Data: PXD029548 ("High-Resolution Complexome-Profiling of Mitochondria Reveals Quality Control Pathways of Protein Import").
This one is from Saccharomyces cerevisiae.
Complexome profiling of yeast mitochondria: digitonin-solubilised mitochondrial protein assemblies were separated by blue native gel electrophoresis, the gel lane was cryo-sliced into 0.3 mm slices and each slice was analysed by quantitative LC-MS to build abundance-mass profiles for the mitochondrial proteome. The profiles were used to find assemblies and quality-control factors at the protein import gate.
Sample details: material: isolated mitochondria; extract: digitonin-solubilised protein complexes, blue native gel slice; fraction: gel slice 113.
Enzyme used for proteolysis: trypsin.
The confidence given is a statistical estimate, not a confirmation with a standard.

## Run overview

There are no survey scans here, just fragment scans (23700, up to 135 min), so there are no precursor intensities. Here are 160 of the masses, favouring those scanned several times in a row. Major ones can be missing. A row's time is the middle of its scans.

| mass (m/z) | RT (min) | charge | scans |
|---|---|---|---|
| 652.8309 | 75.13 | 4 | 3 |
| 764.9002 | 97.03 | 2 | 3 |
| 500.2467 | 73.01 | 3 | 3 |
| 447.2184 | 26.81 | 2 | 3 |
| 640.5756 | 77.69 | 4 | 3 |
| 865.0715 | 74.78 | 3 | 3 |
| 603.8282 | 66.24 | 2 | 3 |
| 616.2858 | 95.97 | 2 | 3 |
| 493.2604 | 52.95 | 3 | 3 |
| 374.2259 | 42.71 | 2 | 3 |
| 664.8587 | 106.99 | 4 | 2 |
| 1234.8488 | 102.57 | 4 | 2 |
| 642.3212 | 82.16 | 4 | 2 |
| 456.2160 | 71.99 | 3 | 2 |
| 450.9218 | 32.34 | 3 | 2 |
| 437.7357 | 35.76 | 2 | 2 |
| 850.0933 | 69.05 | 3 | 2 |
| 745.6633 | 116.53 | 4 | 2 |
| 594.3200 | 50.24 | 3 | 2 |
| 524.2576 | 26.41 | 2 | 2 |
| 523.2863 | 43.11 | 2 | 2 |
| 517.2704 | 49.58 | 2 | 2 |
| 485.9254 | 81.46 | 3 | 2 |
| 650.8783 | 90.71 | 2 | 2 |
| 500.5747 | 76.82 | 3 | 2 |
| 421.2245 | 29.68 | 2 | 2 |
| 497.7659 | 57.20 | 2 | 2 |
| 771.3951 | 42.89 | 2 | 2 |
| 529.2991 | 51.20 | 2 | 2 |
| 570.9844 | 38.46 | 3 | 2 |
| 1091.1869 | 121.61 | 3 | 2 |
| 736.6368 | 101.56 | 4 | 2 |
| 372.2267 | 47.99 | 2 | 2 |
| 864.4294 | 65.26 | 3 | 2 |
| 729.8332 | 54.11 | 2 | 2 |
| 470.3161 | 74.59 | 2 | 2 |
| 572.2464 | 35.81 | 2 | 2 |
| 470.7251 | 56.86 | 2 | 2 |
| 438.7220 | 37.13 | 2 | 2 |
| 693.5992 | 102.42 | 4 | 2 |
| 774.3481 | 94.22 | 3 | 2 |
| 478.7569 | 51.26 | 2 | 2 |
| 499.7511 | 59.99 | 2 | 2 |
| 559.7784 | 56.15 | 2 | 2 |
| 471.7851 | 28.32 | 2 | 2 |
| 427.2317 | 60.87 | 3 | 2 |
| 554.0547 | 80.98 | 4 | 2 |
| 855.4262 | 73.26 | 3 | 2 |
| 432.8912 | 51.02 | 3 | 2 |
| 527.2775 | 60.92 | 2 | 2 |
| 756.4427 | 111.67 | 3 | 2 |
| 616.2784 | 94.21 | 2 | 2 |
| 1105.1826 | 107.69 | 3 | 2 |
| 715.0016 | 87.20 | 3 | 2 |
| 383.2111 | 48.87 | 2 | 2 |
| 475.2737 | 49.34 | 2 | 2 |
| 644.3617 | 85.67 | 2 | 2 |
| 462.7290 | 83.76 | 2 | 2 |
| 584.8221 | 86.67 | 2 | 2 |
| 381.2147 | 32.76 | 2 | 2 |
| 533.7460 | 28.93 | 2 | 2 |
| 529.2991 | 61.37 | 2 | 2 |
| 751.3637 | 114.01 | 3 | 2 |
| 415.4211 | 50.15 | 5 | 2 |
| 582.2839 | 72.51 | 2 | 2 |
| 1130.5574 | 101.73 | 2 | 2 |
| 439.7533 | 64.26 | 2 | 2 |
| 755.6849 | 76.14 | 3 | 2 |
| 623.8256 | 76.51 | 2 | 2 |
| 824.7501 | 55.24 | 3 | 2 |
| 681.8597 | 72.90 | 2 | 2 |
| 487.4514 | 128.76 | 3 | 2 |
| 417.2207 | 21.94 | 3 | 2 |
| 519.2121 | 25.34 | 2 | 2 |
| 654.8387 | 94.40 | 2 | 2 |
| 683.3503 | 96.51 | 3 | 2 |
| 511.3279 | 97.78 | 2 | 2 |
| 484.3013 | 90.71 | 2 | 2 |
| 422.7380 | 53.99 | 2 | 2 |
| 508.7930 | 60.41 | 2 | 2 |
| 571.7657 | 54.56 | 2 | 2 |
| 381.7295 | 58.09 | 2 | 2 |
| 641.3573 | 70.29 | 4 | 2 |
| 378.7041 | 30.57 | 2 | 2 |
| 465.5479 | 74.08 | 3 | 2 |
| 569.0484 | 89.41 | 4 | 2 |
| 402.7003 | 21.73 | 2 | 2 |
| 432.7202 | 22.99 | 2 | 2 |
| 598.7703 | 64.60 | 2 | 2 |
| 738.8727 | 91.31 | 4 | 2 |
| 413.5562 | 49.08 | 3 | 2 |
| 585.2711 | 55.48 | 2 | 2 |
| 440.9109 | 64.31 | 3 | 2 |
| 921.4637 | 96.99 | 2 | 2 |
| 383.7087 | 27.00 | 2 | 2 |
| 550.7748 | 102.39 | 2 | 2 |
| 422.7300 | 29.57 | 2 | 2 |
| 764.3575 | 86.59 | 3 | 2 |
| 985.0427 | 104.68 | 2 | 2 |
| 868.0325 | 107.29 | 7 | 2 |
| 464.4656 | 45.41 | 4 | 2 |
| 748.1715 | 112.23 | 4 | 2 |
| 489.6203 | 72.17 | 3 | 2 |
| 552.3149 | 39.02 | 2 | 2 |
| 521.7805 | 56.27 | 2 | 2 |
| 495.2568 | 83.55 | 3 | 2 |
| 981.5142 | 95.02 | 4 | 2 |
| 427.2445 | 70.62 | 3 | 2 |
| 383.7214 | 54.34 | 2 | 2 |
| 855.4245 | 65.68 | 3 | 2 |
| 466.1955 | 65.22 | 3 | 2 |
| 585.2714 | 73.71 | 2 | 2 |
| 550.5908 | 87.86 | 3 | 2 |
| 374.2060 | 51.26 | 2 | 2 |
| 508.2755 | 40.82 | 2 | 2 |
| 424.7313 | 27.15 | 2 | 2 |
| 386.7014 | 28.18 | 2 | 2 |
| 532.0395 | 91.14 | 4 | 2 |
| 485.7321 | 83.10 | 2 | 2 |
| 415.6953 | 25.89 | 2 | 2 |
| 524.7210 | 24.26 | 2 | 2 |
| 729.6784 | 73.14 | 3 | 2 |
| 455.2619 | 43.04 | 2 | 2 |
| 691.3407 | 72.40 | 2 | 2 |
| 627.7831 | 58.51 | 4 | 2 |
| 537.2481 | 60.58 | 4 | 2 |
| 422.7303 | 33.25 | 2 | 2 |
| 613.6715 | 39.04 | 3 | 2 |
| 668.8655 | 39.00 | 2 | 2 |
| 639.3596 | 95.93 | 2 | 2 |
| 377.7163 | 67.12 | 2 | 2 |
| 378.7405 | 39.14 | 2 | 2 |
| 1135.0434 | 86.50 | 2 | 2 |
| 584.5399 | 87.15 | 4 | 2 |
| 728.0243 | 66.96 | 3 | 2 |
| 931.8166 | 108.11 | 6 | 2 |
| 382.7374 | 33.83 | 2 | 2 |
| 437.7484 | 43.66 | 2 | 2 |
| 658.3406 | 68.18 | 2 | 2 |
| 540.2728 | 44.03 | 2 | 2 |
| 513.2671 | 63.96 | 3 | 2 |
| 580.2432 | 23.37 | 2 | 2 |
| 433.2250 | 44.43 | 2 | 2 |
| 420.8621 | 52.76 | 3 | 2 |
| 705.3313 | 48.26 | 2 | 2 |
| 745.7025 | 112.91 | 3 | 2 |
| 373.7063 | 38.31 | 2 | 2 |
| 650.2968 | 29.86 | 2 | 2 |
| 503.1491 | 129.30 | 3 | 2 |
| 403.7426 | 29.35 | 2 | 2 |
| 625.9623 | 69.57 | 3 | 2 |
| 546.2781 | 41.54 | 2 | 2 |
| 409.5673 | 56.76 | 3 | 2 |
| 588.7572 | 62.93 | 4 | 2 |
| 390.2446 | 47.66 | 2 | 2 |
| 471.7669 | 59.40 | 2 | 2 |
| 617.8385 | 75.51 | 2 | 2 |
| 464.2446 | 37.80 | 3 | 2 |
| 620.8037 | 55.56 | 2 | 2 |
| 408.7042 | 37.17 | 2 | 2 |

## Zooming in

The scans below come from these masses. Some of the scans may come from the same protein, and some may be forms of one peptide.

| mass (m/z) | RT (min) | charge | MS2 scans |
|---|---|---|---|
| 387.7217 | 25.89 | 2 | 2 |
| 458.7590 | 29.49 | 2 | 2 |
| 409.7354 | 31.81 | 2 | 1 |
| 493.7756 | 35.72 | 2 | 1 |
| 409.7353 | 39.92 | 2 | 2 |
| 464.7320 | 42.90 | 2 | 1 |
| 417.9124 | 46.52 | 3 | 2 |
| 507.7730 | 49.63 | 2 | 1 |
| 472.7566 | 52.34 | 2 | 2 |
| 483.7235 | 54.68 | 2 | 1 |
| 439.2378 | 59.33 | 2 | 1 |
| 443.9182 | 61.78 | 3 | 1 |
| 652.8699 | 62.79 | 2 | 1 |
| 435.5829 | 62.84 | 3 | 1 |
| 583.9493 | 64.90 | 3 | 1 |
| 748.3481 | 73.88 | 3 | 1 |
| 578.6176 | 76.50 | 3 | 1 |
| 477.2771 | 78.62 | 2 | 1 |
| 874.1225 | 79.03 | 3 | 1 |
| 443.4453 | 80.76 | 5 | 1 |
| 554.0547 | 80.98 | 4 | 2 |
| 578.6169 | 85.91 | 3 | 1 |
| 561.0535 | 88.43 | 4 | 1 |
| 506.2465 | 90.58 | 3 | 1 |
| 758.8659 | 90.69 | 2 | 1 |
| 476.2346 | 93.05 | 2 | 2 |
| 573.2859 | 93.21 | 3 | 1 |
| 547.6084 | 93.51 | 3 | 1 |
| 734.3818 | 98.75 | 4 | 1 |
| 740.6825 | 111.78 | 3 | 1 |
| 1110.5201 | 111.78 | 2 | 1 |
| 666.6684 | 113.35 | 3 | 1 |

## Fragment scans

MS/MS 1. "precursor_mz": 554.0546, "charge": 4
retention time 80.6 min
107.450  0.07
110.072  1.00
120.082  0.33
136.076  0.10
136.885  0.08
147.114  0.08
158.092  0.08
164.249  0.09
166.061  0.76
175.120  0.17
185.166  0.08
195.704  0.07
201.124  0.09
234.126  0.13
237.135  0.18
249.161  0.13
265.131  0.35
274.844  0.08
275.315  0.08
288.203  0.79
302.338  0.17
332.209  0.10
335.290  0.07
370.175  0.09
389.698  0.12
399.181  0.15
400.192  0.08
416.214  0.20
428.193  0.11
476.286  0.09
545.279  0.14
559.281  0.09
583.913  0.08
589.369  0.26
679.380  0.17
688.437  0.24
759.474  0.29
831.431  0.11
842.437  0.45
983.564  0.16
What each peak is: immonium H 110.072, immonium F 120.082, y1-NH3+ 158.092, y1+ 175.120, int(IS) 201.124, a2+ 234.126, int(VH) 237.135, y2+ 288.203, int(PSAN) 370.175, b3+ 399.181, y4+ 476.286, b10++ 559.281, y5+ 589.369, y6+ 688.437, y7+ 759.474, y9+ 983.564
What it could be:
1) NFHLVHPSANISHAVLSTIR (probable, 90%)
From: Delta-1-pyrroline-5-carboxylate dehydrogenase, mitochondrial (PUT2, P07275)

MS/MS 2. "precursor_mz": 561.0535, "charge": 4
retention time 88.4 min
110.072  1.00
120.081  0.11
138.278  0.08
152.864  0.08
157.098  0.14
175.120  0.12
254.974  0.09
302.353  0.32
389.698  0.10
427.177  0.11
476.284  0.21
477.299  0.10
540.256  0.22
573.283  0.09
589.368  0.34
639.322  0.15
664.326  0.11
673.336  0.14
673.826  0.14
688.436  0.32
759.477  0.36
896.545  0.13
Relative to scan 1, the neutral mass is about 28.00 Da heavier. The peaks in common include that scan's y1+, y4+, y5+, y6+ and y7+. Shifted by that mass, divided by the ion's charge: scan 1's b3+ to 427.177, b10++ to 573.283.
What each peak is: immonium H 110.072, immonium F 120.081, y1+ 175.120, b3+ 427.177, y4+ 476.284, b4+ 540.256, b10++ 573.283, y5+ 589.368, b5+ 639.322, b12-H2O++ 664.326, b12++ 673.336, y6+ 688.436, y7+ 759.477, y8+ 896.545
What it could be:
1) [+27.9949]-NFHLVHPSANISHAVLSTIR (probable, 85%)
From: Delta-1-pyrroline-5-carboxylate dehydrogenase, mitochondrial (PUT2, P07275)

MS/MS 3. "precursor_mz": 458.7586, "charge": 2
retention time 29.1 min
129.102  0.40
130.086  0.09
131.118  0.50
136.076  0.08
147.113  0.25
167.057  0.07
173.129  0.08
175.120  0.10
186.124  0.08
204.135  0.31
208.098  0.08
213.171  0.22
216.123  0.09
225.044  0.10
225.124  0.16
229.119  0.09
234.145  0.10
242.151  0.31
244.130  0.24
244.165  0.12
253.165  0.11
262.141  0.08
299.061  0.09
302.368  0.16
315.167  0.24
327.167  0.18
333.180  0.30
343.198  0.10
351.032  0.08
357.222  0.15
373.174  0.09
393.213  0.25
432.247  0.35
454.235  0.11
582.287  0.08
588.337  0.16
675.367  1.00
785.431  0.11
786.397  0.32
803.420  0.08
What each peak is: y1-H2O+ 129.102, y1-NH3+ 130.086, y1+ 147.113, y2-H2O+ 186.124, y2+ 204.135, b2-NH3+ 225.124, int(VE) 229.119, b2+ 242.151, int(SGV) 244.130, y3-H2O+ 315.167, y3+ 333.180, int(SGVV) 343.198, y8-H2O++ 393.213, y4+ 432.247, y6+ 588.337, y7+ 675.367, y8-NH3+ 786.397
What it could be:
1) IQSGVVEGK (secure, 99%)
From: Delta-1-pyrroline-5-carboxylate dehydrogenase, mitochondrial (PUT2, P07275)

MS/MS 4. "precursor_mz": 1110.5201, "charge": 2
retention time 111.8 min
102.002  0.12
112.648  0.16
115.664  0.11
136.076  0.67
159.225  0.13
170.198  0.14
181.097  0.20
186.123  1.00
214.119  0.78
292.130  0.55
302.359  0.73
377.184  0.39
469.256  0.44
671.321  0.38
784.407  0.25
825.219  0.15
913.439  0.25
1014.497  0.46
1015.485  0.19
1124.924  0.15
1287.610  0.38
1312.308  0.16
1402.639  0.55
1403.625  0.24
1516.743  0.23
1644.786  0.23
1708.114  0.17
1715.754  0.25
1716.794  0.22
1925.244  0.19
What each peak is: immonium Y 136.076, a2+ 186.123, b2+ 214.119, int(YQ) 292.130, b3+ 377.184, y3+ 469.256, y5+ 671.321, y6+ 784.407, y7+ 913.439, y8+ 1014.497, y10+ 1287.610, y11+ 1402.639, y13+ 1644.786
What it could be:
1) NVYQAEIDC[+57.0215]ITELSDFFR (secure, 99%)
From: Delta-1-pyrroline-5-carboxylate dehydrogenase, mitochondrial (PUT2, P07275)

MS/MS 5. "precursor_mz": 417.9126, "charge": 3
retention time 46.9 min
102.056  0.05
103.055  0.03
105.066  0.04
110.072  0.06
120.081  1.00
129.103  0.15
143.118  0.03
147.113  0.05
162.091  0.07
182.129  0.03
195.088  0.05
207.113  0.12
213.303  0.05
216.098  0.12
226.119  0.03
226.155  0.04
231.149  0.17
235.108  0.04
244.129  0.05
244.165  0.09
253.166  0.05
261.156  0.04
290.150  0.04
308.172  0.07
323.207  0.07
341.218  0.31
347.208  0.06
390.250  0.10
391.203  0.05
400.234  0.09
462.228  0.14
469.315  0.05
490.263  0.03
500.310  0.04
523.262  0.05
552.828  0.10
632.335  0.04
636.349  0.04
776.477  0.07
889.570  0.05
What each peak is: immonium H 110.072, immonium F 120.081, y1-H2O+ 129.103, y1+ 147.113, int(GH) 195.088, a2+ 207.113, int(SQ) 216.098, y2-H2O+ 226.155, b2+ 235.108, y2+ 244.165, int(LGH) 308.172, y3-H2O+ 323.207, y3+ 341.218, y4+ 469.315, y10++ 552.828, y7+ 776.477, y8+ 889.570
What it could be:
1) FSQLGHIKPPK (secure, 99%)
From: Delta-1-pyrroline-5-carboxylate dehydrogenase, mitochondrial (PUT2, P07275)

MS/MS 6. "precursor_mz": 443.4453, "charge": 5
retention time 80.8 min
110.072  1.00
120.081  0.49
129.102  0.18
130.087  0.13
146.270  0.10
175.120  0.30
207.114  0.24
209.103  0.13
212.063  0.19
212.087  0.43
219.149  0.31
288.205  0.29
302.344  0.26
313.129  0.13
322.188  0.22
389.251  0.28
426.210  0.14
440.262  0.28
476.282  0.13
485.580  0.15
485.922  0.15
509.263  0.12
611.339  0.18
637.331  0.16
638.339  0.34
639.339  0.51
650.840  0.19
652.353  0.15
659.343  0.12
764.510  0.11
Same neutral mass as scan 1, in a different charge state and at about the same time. Shared peaks include that scan's y1+, y2+ and y4+.
What each peak is: immonium H 110.072, immonium F 120.081, y1+ 175.120, int(HA) 209.103, y2+ 288.205, y3+ 389.251, y8-NH3++ 440.262, y4+ 476.282, b13+++ 485.580, b14+++ 509.263, b5+ 611.339, b12++ 659.343
What it could be:
1) NFHLVHPSANISHAVLSTIR (probable, 90%)
From: Delta-1-pyrroline-5-carboxylate dehydrogenase, mitochondrial (PUT2, P07275)

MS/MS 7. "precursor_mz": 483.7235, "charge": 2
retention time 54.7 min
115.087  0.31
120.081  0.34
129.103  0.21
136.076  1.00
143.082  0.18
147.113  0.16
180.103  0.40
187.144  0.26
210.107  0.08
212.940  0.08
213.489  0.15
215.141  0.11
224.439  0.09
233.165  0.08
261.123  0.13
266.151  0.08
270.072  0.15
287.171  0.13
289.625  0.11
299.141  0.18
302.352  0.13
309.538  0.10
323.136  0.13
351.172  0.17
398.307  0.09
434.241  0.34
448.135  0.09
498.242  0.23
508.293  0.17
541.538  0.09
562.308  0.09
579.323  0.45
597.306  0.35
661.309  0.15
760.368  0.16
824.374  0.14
What each peak is: a2+ 115.087, immonium F 120.081, y1-H2O+ 129.103, immonium Y 136.076, b2+ 143.082, y1+ 147.113, y3-CH4SO+ 287.171, y3+ 351.172, y4-CH4SO+ 434.241, y4+ 498.242, y5-CH4SO+ 597.306, y5+ 661.309, y6-CH4SO+ 760.368, y6+ 824.374
What it could be:
1) AAYYFGM[+15.9949]K (secure, 99%)
From: Sphingosine-1-phosphate lyase (DPL1, Q05567)

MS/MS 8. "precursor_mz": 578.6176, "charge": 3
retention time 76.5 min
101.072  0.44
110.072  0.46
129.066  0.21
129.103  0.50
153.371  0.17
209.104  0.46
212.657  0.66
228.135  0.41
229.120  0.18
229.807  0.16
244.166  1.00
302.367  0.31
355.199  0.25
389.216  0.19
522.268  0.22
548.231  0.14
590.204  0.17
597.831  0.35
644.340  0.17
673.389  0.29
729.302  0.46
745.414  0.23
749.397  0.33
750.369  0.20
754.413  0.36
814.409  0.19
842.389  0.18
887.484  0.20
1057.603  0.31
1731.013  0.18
What each peak is: immonium Q 101.072, y1-H2O+ 129.103, y4+ 389.216, b5+ 729.302, y7+ 750.369, b6+ 842.389
What it could be:
1) YRYDMLAATM[+15.9949]LGQGK (probable, 90%)
From: Delta-1-pyrroline-5-carboxylate dehydrogenase, mitochondrial (PUT2, P07275)
Likely co-fragmented peptide: GAVELAHAVVDATKEPK (3+), giving b2+ 129.066, b3+ 228.135, y2+ 244.166, y6+ 673.389, b8+ 749.397, y8+ 887.484

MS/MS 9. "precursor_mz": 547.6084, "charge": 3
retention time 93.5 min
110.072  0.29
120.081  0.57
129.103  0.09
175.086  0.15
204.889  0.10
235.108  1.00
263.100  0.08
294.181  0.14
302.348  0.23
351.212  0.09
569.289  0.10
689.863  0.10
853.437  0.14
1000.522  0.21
What each peak is: immonium H 110.072, immonium F 120.081, y1-H2O+ 129.103, a2+ 235.108, b2+ 263.100, y2+ 294.181, y10++ 569.289, y13++ 689.863, y8+ 853.437, y9+ 1000.522
What it could be:
1) DFGALHFTGSTNVFK (probable, 90%)
From: Delta-1-pyrroline-5-carboxylate dehydrogenase, mitochondrial (PUT2, P07275)

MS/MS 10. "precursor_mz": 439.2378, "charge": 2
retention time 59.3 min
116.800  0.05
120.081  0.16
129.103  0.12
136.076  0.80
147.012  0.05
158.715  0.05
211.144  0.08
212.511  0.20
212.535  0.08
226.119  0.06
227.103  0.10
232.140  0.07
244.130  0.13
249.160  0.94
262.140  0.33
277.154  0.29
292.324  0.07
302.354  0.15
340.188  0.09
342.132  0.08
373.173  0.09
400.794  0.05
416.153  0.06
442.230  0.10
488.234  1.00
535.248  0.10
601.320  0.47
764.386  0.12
What each peak is: y1-H2O+ 129.103, immonium Y 136.076, int(LP) 211.144, int(PE) 227.103, y2-H2O+ 244.130, a2+ 249.160, y2+ 262.140, b2+ 277.154, int(LPE) 340.188, int(PES[+27.9949]) 342.132, y3-H2O+ 373.173, y4+ 488.234, y5+ 601.320, y6+ 764.386
What it could be:
1) LYLPES[+27.9949]K (probable, 90%)
From: Delta-1-pyrroline-5-carboxylate dehydrogenase, mitochondrial (PUT2, P07275)

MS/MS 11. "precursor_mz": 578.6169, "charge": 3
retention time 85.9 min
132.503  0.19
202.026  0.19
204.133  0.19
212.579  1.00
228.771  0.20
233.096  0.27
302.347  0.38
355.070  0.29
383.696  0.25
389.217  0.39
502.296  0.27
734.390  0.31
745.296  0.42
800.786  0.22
What each peak is: y2+ 204.133, y4+ 389.217, y5+ 502.296, y7+ 734.390, b5+ 745.296
What it could be:
1) YRYDM[+15.9949]LAATMLGQGK (probable, 90%)
From: Delta-1-pyrroline-5-carboxylate dehydrogenase, mitochondrial (PUT2, P07275)

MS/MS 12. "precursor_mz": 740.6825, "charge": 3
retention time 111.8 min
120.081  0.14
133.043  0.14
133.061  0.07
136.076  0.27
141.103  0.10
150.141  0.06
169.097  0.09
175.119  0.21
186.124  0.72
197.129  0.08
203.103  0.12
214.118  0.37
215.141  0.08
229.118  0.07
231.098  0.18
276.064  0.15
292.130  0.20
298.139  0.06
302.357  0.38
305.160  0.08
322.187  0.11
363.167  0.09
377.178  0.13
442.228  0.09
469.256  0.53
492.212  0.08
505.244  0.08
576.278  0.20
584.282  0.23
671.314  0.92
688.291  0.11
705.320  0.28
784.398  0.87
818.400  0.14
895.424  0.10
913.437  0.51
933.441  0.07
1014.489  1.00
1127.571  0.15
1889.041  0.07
The same neutral mass as scan 4, at another charge and at about the same time. Recurring here: scan 4's b2+, b3+, y3+, y5+, y6+, y7+ and y8+.
What each peak is: immonium F 120.081, immonium C(cam) 133.043, immonium Y 136.076, y1+ 175.119, a2+ 186.124, int(IT-H2O) 197.129, int(TE-CO) 203.103, b2+ 214.118, int(IT) 215.141, int(ID) 229.118, int(TE) 231.098, int(DC[+57.0215]) 276.064, int(YQ) 292.130, y2-NH3+ 305.160, y2+ 322.187, int(YQA) 363.167, b3+ 377.178, int(QAEI) 442.228, y3+ 469.256, int(YQAE) 492.212, b4+ 505.244, b5+ 576.278, y4+ 584.282, y5+ 671.314, b6-NH3+ 688.291, b6+ 705.320, y6+ 784.398, b7+ 818.400, y7-H2O+ 895.424, y7+ 913.437, y8+ 1014.489, y9+ 1127.571
What it could be:
1) NVYQAEIDC[+57.0215]ITELSDFFR (secure, 99%)
From: Delta-1-pyrroline-5-carboxylate dehydrogenase, mitochondrial (PUT2, P07275)

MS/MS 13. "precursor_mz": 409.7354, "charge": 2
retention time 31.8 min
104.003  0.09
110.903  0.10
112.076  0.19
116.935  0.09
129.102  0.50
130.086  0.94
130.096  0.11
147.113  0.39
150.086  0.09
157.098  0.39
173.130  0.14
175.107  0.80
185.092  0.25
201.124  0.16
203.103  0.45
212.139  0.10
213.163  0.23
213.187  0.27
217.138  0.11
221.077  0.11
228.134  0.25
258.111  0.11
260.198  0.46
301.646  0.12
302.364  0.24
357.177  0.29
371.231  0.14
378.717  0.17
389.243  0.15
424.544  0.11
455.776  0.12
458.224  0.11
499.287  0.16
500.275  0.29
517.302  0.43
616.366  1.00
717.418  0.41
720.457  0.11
What each peak is: y1-H2O+ 129.102, y1-NH3+ 130.086, y1+ 147.113, int(TV-CO) 173.130, a2+ 175.107, b2-H2O+ 185.092, int(TV) 201.124, b2+ 203.103, int(VQ) 228.134, int(QE) 258.111, y2+ 260.198, int(VQE) 357.177, y3-H2O+ 371.231, y3+ 389.243, int(TVQE) 458.224, y4-H2O+ 499.287, y4-NH3+ 500.275, y4+ 517.302, y5+ 616.366, y6+ 717.418
What it could be:
1) TTVQELK (secure, 99%)
From: Sphingosine-1-phosphate lyase (DPL1, Q05567)

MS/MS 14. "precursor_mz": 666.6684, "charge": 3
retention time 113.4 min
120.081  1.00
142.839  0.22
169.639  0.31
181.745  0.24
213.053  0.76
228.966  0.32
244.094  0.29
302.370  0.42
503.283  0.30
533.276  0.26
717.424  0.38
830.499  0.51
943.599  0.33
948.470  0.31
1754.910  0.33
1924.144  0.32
What each peak is: immonium F 120.081, y4+ 503.283, y6+ 717.424, y7+ 830.499, y8+ 943.599
What it could be:
1) EEGDFAQFMILTINELK (probable, 90%)
From: Sphingosine-1-phosphate lyase (DPL1, Q05567)

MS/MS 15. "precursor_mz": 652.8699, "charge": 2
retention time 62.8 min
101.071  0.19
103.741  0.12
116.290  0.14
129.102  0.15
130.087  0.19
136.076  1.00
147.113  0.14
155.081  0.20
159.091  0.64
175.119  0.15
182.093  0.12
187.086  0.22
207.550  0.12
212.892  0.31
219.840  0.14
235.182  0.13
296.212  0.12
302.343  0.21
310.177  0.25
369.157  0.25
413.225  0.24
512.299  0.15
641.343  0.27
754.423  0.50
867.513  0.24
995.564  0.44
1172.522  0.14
What each peak is: immonium Q 101.071, y1-H2O+ 129.102, y1-NH3+ 130.087, immonium Y 136.076, y1+ 147.113, y2+ 310.177, b4+ 512.299, b6+ 754.423, b7+ 867.513, b8+ 995.564
What it could be:
1) RNLQLELQYK (secure, 99%)
From: Large ribosomal subunit protein mL40 (MRPL28, P36527)

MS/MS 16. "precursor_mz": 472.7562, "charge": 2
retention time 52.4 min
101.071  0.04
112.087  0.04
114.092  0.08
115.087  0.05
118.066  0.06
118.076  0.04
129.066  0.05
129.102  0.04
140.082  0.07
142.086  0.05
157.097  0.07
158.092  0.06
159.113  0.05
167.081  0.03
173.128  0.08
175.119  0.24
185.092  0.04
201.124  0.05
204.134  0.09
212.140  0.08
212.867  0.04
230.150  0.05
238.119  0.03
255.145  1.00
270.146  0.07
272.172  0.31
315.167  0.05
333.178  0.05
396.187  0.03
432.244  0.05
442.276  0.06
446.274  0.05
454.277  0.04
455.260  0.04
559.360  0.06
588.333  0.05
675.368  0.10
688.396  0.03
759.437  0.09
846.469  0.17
Against scan 3, the neutral mass is about 28.00 Da heavier. The peaks in common include that scan's y2+, y3+, y4+, y6+ and y7+. Shifted by that mass: that scan's b2+ to 270.146.
What each peak is: immonium Q 101.071, a1+ 114.092, y1-H2O+ 129.102, b1+ 142.086, y2+ 204.134, b2+ 270.146, y3-H2O+ 315.167, y3+ 333.178, b4-H2O+ 396.187, y4+ 432.244, y6+ 588.333, y7+ 675.368
What it could be:
1) [+27.9949]-IQSGVVEGK (probable, 90%)
From: Delta-1-pyrroline-5-carboxylate dehydrogenase, mitochondrial (PUT2, P07275)

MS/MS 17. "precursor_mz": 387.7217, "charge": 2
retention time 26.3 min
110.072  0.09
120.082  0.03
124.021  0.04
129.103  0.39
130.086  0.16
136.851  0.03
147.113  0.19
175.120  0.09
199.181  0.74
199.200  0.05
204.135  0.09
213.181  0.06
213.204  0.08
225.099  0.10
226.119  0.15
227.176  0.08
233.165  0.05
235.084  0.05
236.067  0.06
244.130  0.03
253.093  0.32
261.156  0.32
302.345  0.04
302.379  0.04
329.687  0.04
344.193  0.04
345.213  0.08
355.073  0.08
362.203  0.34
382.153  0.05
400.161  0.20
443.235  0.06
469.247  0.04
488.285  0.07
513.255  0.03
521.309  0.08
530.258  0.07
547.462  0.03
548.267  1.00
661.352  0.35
What each peak is: y1-H2O+ 129.103, y1-NH3+ 130.086, y1+ 147.113, a2+ 199.181, y2+ 204.135, b2+ 227.176, y3-NH3+ 244.130, y3+ 261.156, y4-H2O+ 344.193, y4+ 362.203, y6-H2O+ 530.258, y6+ 548.267, y7+ 661.352
What it could be:
1) IIGETGGK (secure, 99%)
From: Delta-1-pyrroline-5-carboxylate dehydrogenase, mitochondrial (PUT2, P07275)

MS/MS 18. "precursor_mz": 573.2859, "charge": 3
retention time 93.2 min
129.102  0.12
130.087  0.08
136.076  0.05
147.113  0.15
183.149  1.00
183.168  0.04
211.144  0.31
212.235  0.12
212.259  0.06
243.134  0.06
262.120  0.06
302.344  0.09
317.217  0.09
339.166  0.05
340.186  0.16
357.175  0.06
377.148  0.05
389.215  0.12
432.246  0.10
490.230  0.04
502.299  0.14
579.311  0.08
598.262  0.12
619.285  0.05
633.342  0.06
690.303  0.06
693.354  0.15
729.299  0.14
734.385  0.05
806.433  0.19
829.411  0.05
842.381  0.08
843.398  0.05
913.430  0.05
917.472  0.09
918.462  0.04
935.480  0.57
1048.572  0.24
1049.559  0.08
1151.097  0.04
Compared with scan 11, the neutral mass is about 15.99 Da lighter. Shared peaks include that scan's y4+, y5+ and y7+. Shifted by that mass: that scan's b5+ to 729.299.
What each peak is: y1-H2O+ 129.102, y1-NH3+ 130.087, immonium Y 136.076, y1+ 147.113, y4+ 389.215, y5+ 502.299, b4+ 598.262, y6+ 633.342, b5+ 729.299, y7+ 734.385, b6+ 842.381, b7+ 913.430
What it could be:
1) YRYDMLAATMLGQGK (secure, 99%)
From: Delta-1-pyrroline-5-carboxylate dehydrogenase, mitochondrial (PUT2, P07275)

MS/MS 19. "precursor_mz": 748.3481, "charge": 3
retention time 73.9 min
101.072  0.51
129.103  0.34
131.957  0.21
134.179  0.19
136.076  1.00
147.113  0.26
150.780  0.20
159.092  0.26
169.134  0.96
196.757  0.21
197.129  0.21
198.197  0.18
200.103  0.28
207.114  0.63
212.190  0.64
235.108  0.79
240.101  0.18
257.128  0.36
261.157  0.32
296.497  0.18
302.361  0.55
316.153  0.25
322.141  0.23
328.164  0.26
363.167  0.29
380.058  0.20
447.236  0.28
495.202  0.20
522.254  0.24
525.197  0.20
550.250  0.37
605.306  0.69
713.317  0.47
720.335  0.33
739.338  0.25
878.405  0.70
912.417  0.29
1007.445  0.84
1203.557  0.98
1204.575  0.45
What each peak is: immonium Q 101.072, y1-H2O+ 129.103, immonium Y 136.076, y1+ 147.113, immonium W 159.092, int(PV-CO) 169.134, int(PV) 197.129, int(AQ) 200.103, a2+ 207.114, b2+ 235.108, y2+ 261.157, int(SDL) 316.153, b3+ 322.141, int(AQQ) 328.164, int(YAQ) 363.167, y3+ 447.236, a5+ 522.254, b5+ 550.250, y5+ 605.306, b6+ 713.317, y6+ 720.335, y8+ 878.405, b8+ 912.417, y9+ 1007.445
What it could be:
1) YASDLYAQQPVESADGTWNK (secure, 99%)
From: Delta-1-pyrroline-5-carboxylate dehydrogenase, mitochondrial (PUT2, P07275)

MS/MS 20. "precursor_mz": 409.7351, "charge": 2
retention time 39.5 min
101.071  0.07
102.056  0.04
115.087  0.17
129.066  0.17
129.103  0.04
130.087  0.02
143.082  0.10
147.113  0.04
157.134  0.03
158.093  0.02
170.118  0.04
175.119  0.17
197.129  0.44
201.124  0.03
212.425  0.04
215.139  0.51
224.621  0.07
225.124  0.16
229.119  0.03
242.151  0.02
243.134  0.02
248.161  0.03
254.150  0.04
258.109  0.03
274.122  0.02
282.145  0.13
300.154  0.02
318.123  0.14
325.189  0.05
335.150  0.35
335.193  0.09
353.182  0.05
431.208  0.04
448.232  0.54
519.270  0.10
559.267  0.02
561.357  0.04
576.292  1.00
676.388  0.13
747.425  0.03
What each peak is: a2+ 115.087, y1-H2O+ 129.103, y1-NH3+ 130.087, b2+ 143.082, y1+ 147.113, y2+ 248.161, b3+ 258.109, y3+ 335.193, b4-H2O+ 353.182, y5+ 561.357, y6+ 676.388, y7+ 747.425
What it could be:
1) AADLISTK (probable, 90%)
From: Delta-1-pyrroline-5-carboxylate dehydrogenase, mitochondrial (PUT2, P07275)

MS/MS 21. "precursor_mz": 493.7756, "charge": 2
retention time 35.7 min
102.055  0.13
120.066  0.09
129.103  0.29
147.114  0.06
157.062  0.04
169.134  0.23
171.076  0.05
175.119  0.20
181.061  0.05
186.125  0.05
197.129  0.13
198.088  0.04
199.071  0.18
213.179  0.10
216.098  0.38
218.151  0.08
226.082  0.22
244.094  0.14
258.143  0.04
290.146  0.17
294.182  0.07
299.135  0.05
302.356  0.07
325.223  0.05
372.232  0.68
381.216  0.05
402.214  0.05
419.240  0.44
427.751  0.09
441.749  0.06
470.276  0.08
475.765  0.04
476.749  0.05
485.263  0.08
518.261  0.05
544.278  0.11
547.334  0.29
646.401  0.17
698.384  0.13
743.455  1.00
What each peak is: immonium E 102.055, int(PV-CO) 169.134, y1+ 175.119, int(PV) 197.129, a2+ 216.098, b2-H2O+ 226.082, b2+ 244.094, int(PVK) 325.223, y6++ 372.232, y3-NH3+ 402.214, y3+ 419.240, y7-H2O++ 427.751, precursor-NH3++ 485.263, y4+ 547.334, y5+ 646.401, y6+ 743.455
What it could be:
1) NEPVKPFR (secure, 99%)
From: Delta-1-pyrroline-5-carboxylate dehydrogenase, mitochondrial (PUT2, P07275)

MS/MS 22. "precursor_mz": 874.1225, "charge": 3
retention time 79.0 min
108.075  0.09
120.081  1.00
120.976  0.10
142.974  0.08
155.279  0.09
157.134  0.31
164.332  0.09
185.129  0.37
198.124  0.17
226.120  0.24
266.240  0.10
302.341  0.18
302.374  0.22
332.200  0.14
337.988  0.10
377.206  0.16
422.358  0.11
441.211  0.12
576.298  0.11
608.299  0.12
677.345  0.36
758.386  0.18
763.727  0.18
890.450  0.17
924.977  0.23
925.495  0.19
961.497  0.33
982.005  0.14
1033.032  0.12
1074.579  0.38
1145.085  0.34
What each peak is: immonium F 120.081, a2+ 157.134, b2+ 185.129, int(PQ-CO) 198.124, int(PQ) 226.120, b3+ 332.200, y3+ 377.206, int(PQTN) 441.211, y5+ 576.298, y6+ 677.345, y21+++ 763.727, y8+ 890.450, y17++ 924.977, y9+ 961.497, y18++ 982.005, y10+ 1074.579, y21++ 1145.085
What it could be:
1) ALFPQTNPANHQQVLANVTQATEK (probable, 90%)
From: Delta-1-pyrroline-5-carboxylate dehydrogenase, mitochondrial (PUT2, P07275)

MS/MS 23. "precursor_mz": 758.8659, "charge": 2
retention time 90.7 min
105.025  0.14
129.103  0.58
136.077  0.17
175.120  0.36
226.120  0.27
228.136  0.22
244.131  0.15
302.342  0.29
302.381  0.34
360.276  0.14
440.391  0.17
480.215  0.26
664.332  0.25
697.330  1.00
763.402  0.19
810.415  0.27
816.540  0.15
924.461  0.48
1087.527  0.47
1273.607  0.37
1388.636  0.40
What each peak is: immonium Y 136.077, y1+ 175.120, b2-H2O+ 226.120, int(NL) 228.136, b2+ 244.131, y5+ 697.330, y6+ 810.415, y7+ 924.461, y8+ 1087.527, y9+ 1273.607, y10+ 1388.636
What it could be:
1) KDWYNLPFYDR (secure, 99%)
From: Delta-1-pyrroline-5-carboxylate dehydrogenase, mitochondrial (PUT2, P07275)

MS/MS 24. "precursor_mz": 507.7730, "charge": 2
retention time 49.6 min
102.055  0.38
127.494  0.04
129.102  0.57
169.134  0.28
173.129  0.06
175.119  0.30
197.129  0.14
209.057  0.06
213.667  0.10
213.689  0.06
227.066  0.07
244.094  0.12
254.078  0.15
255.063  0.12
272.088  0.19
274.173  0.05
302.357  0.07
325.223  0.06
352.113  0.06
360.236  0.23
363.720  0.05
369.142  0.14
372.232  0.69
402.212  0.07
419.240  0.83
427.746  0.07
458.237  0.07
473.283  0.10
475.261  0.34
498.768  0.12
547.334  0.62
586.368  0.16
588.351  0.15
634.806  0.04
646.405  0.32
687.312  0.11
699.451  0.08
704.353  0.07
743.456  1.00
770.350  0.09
Compared with scan 21, this peptide measures about 27.99 Da heavier. The peaks in common include that scan's y1+, y3+, y4+, y5+, y6+ and y6++. Shifted by that mass: scan 21's b2+ to 272.088.
What each peak is: immonium E 102.055, int(PV-CO) 169.134, y1+ 175.119, int(PV) 197.129, a2+ 244.094, b2-H2O+ 254.078, b2-NH3+ 255.063, b2+ 272.088, y4++ 274.173, int(PVK) 325.223, b3-NH3+ 352.113, y6-NH3++ 363.720, b3+ 369.142, y6++ 372.232, y3-NH3+ 402.212, y3+ 419.240, y7-H2O++ 427.746, precursor-H2O++ 498.768, y4+ 547.334, y5+ 646.405, y6+ 743.456
What it could be:
1) [+27.9949]-NEPVKPFR (favoured, 80%)
From: Delta-1-pyrroline-5-carboxylate dehydrogenase, mitochondrial (PUT2, P07275), if the peptide is right

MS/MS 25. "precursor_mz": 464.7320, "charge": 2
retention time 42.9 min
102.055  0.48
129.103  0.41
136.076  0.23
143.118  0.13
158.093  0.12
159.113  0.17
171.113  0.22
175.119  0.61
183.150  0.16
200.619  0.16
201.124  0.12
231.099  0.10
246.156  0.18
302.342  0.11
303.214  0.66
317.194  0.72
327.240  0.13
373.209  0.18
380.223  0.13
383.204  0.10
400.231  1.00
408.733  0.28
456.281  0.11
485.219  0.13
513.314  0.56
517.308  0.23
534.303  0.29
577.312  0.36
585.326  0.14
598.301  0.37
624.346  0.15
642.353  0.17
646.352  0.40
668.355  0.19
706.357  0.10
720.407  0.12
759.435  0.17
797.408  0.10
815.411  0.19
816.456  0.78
What each peak is: immonium Y 136.076, y1-NH3+ 158.093, y1+ 175.119, y3+ 485.219, y4-CH4SO+ 534.303, y4+ 598.301, y6-CH4SO+ 720.407
What it could be:
1) GSSVIM[+15.9949]YR (uncertain, 60%)
From: Sphingosine-1-phosphate lyase (DPL1, Q05567), if the peptide is right
Likely co-fragmented peptide: KVVEETELM[+15.9949]AAR (3+), giving y2+ 246.156, y3+ 317.194, b3+ 327.240, b4+ 456.281, y5+ 577.312, b5+ 585.326, y6+ 706.357, b7+ 815.411

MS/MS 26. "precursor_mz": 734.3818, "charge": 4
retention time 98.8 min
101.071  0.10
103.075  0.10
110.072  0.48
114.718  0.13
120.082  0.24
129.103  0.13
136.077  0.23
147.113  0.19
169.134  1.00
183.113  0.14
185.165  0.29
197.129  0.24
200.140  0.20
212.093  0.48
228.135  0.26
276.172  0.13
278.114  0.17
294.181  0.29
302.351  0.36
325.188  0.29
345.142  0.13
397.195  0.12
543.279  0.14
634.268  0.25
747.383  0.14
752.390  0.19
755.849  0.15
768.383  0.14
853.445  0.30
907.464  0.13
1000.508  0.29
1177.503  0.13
Relative to scan 9, this peptide measures about 1293.69 Da heavier. Shared peaks include that scan's y2+, y8+ and y9+.
What each peak is: immonium Q 101.071, immonium H 110.072, immonium F 120.082, y1-H2O+ 129.103, y1+ 147.113, a2+ 169.134, b2+ 197.129, int(VQ-CO) 200.140, int(VQ) 228.135, y2-H2O+ 276.172, y2+ 294.181, b3+ 325.188, int(TDQ) 345.142, b21+++ 747.383, y7+ 752.390, b7+ 768.383, y8+ 853.445, y9+ 1000.508
What it could be:
1) PVQVTDQVLADKDFGALHFTGSTNVFK (probable, 90%)
From: Delta-1-pyrroline-5-carboxylate dehydrogenase, mitochondrial (PUT2, P07275)

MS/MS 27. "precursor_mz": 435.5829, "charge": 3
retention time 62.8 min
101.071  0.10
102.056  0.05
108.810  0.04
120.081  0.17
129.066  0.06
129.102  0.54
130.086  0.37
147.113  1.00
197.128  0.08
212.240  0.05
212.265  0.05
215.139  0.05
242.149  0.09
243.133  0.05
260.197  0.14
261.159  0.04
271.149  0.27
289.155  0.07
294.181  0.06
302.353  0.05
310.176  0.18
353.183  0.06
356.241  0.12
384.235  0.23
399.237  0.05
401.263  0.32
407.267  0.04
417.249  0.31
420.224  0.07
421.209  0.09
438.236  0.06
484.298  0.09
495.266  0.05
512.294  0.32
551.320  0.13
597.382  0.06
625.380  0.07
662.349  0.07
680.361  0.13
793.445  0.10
The same neutral mass as scan 15, in a different charge state and at about the same time. Shared peaks include scan 15's b4+, y1+ and y2+.
What each peak is: immonium Q 101.071, immonium E 102.056, y1-H2O+ 129.102, y1-NH3+ 130.086, y1+ 147.113, int(LE-CO) 215.139, int(LQ) 242.149, int(LE) 243.133, b2+ 271.149, y2+ 310.176, a3+ 356.241, b3+ 384.235, y3-H2O+ 420.224, y3-NH3+ 421.209, y3+ 438.236, a4+ 484.298, b4-NH3+ 495.266, b4+ 512.294, y4+ 551.320, a5+ 597.382, b5+ 625.380, y5-H2O+ 662.349, y5+ 680.361, y6+ 793.445
What it could be:
1) RNLQLELQYK (secure, 99%)
From: Large ribosomal subunit protein mL40 (MRPL28, P36527)

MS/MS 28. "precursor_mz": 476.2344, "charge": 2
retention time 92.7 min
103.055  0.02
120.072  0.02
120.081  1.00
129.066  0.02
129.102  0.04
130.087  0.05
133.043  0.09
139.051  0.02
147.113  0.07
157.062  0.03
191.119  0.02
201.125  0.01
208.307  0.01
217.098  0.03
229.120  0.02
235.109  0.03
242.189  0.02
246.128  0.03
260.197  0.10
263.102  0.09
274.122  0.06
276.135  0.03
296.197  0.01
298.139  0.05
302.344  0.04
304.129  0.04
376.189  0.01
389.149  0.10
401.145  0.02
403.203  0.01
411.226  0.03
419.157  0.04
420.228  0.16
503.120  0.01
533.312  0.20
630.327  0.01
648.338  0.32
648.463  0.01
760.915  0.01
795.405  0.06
What each peak is: none made
What it could be: unknown

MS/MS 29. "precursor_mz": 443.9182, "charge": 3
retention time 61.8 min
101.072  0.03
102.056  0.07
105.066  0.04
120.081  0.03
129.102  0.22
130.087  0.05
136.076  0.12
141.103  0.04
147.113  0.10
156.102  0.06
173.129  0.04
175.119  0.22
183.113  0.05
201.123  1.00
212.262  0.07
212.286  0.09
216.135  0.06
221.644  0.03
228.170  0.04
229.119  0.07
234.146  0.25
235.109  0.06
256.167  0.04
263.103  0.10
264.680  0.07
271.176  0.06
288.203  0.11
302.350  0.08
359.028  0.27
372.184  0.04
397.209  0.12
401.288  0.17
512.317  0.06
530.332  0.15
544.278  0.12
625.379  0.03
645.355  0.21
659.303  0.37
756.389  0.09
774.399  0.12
What each peak is: immonium Q 101.072, immonium E 102.056, y1+ 175.119, b2+ 228.170, y2-NH3+ 271.176, y2+ 288.203, y3+ 401.288, y4-H2O+ 512.317, y4+ 530.332, y5+ 645.355, y6-H2O+ 756.389, y6+ 774.399
What it could be:
1) VKQSIEDELIR (secure, 99%)
From: Sphingosine-1-phosphate lyase (DPL1, Q05567)

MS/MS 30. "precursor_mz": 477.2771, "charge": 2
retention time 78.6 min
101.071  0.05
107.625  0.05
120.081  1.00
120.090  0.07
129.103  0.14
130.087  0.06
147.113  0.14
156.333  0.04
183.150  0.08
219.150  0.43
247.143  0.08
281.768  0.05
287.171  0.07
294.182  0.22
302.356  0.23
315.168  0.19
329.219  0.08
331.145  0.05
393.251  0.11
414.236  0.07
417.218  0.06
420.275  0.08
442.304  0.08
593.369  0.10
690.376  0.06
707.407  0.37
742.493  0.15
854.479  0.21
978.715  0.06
What each peak is: immonium F 120.081, y1-H2O+ 129.103, y1-NH3+ 130.087, y1+ 147.113, a2+ 219.150, b2+ 247.143, y2+ 294.182, int(NSL) 315.168, y3+ 393.251, int(NSLV) 414.236, y5+ 593.369, y6+ 707.407, y7+ 854.479
What it could be:
1) VFNSLVFK (secure, 99%)
From: Ribosome-recycling factor, mitochondrial (RRF1, P38771)

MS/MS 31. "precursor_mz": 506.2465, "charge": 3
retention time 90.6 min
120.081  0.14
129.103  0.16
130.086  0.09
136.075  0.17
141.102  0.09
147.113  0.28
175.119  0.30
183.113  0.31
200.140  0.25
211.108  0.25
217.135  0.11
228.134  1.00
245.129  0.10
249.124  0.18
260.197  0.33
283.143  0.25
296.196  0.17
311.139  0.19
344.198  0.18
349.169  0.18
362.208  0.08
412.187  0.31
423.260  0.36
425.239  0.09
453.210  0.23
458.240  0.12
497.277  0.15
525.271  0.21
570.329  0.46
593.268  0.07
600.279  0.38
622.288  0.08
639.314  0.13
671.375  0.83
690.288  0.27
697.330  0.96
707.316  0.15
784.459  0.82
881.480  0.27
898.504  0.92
What each peak is: immonium F 120.081, immonium Y 136.075, y1+ 175.119, y5++ 349.169, y3+ 453.210, b4+ 593.268, y4+ 600.279, b5-NH3+ 690.288, y5+ 697.330, b5+ 707.316
What it could be:
1) KDWYNLPFYDR (secure, 99%)
From: Delta-1-pyrroline-5-carboxylate dehydrogenase, mitochondrial (PUT2, P07275)
Likely co-fragmented peptide: INITFYIK (2+), giving y1+ 147.113, b2+ 228.134, y2+ 260.197, y3+ 423.260, y4+ 570.329, y5+ 671.375, y6+ 784.459, y7+ 898.504

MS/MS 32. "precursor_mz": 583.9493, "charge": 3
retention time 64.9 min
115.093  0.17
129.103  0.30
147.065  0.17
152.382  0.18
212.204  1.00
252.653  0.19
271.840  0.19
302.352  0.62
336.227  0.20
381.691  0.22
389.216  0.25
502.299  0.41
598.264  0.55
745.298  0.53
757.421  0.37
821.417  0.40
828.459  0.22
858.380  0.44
Against scan 8, this peptide measures about 16.00 Da heavier. The peaks in common include scan 8's y4+. Moved by the same mass: that scan's b5+ to 745.298, b6+ to 858.380.
What each peak is: y1-H2O+ 129.103, y4+ 389.216, y5+ 502.299, b4+ 598.264, b5+ 745.298, y8-CH4SO+ 757.421, y8+ 821.417, y9-CH4SO+ 828.459, b6+ 858.380
What it could be:
1) YRYDM[+15.9949]LAATM[+15.9949]LGQGK (probable, 90%)
From: Delta-1-pyrroline-5-carboxylate dehydrogenase, mitochondrial (PUT2, P07275)

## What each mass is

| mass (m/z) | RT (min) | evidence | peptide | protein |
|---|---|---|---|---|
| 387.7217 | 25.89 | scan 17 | IIGETGGK | PUT2 |
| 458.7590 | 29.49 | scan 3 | IQSGVVEGK | PUT2 |
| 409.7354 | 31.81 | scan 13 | TTVQELK | DPL1 |
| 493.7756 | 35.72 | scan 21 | NEPVKPFR | PUT2 |
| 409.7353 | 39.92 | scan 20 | AADLISTK | PUT2 |
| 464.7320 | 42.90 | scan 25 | GSSVIM[+15.9949]YR (uncertain) | DPL1, if the peptide is right |
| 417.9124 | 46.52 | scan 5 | FSQLGHIKPPK | PUT2 |
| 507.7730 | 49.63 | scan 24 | [+27.9949]-NEPVKPFR (uncertain) | PUT2, if the peptide is right |
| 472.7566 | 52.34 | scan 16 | [+27.9949]-IQSGVVEGK | PUT2 |
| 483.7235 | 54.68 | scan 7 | AAYYFGM[+15.9949]K | DPL1 |
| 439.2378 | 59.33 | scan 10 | LYLPES[+27.9949]K | PUT2 |
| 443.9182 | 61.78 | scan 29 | VKQSIEDELIR | DPL1 |
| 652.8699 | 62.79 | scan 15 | RNLQLELQYK | MRPL28 |
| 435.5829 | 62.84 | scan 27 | RNLQLELQYK | MRPL28 |
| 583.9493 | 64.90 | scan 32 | YRYDM[+15.9949]LAATM[+15.9949]LGQGK | PUT2 |
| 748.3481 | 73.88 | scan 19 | YASDLYAQQPVESADGTWNK | PUT2 |
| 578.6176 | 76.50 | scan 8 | YRYDMLAATM[+15.9949]LGQGK | PUT2 |
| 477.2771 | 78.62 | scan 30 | VFNSLVFK | RRF1 |
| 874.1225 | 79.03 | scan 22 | ALFPQTNPANHQQVLANVTQATEK | PUT2 |
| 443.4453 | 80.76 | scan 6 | NFHLVHPSANISHAVLSTIR | PUT2 |
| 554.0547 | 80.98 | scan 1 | NFHLVHPSANISHAVLSTIR | PUT2 |
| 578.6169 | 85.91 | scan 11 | YRYDM[+15.9949]LAATMLGQGK | PUT2 |
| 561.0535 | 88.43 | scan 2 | [+27.9949]-NFHLVHPSANISHAVLSTIR | PUT2 |
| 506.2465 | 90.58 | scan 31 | KDWYNLPFYDR | PUT2 |
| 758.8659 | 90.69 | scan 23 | KDWYNLPFYDR | PUT2 |
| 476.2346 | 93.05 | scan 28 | unknown | - |
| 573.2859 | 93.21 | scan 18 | YRYDMLAATMLGQGK | PUT2 |
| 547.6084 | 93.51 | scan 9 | DFGALHFTGSTNVFK | PUT2 |
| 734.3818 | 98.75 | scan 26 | PVQVTDQVLADKDFGALHFTGSTNVFK | PUT2 |
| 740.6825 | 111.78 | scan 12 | NVYQAEIDC[+57.0215]ITELSDFFR | PUT2 |
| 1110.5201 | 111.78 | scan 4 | NVYQAEIDC[+57.0215]ITELSDFFR | PUT2 |
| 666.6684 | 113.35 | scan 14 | EEGDFAQFMILTINELK | DPL1 |

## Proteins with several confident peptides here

- Scans 1, 2, 3, 4, 5, 6, 8, 9, 10, 11, 12, 16, 17, 18, 19, 20, 21, 22, 23, 26, 31 and 32: 14 peptides of Delta-1-pyrroline-5-carboxylate dehydrogenase, mitochondrial (PUT2, P07275). These scans cover residues 16-26, 30-37, 77-100, 114-124, 131-171, 176-195, 267-293, 299-307, 314-341 and 357-363 of its 575 residues. Scan 24 may belong here too.
- Scans 7, 13, 14 and 29: 4 peptides of Sphingosine-1-phosphate lyase (DPL1, Q05567). These scans cover residues 24-40, 117-127, 274-281 and 532-538 of its 589 residues. Scan 25 may belong here too.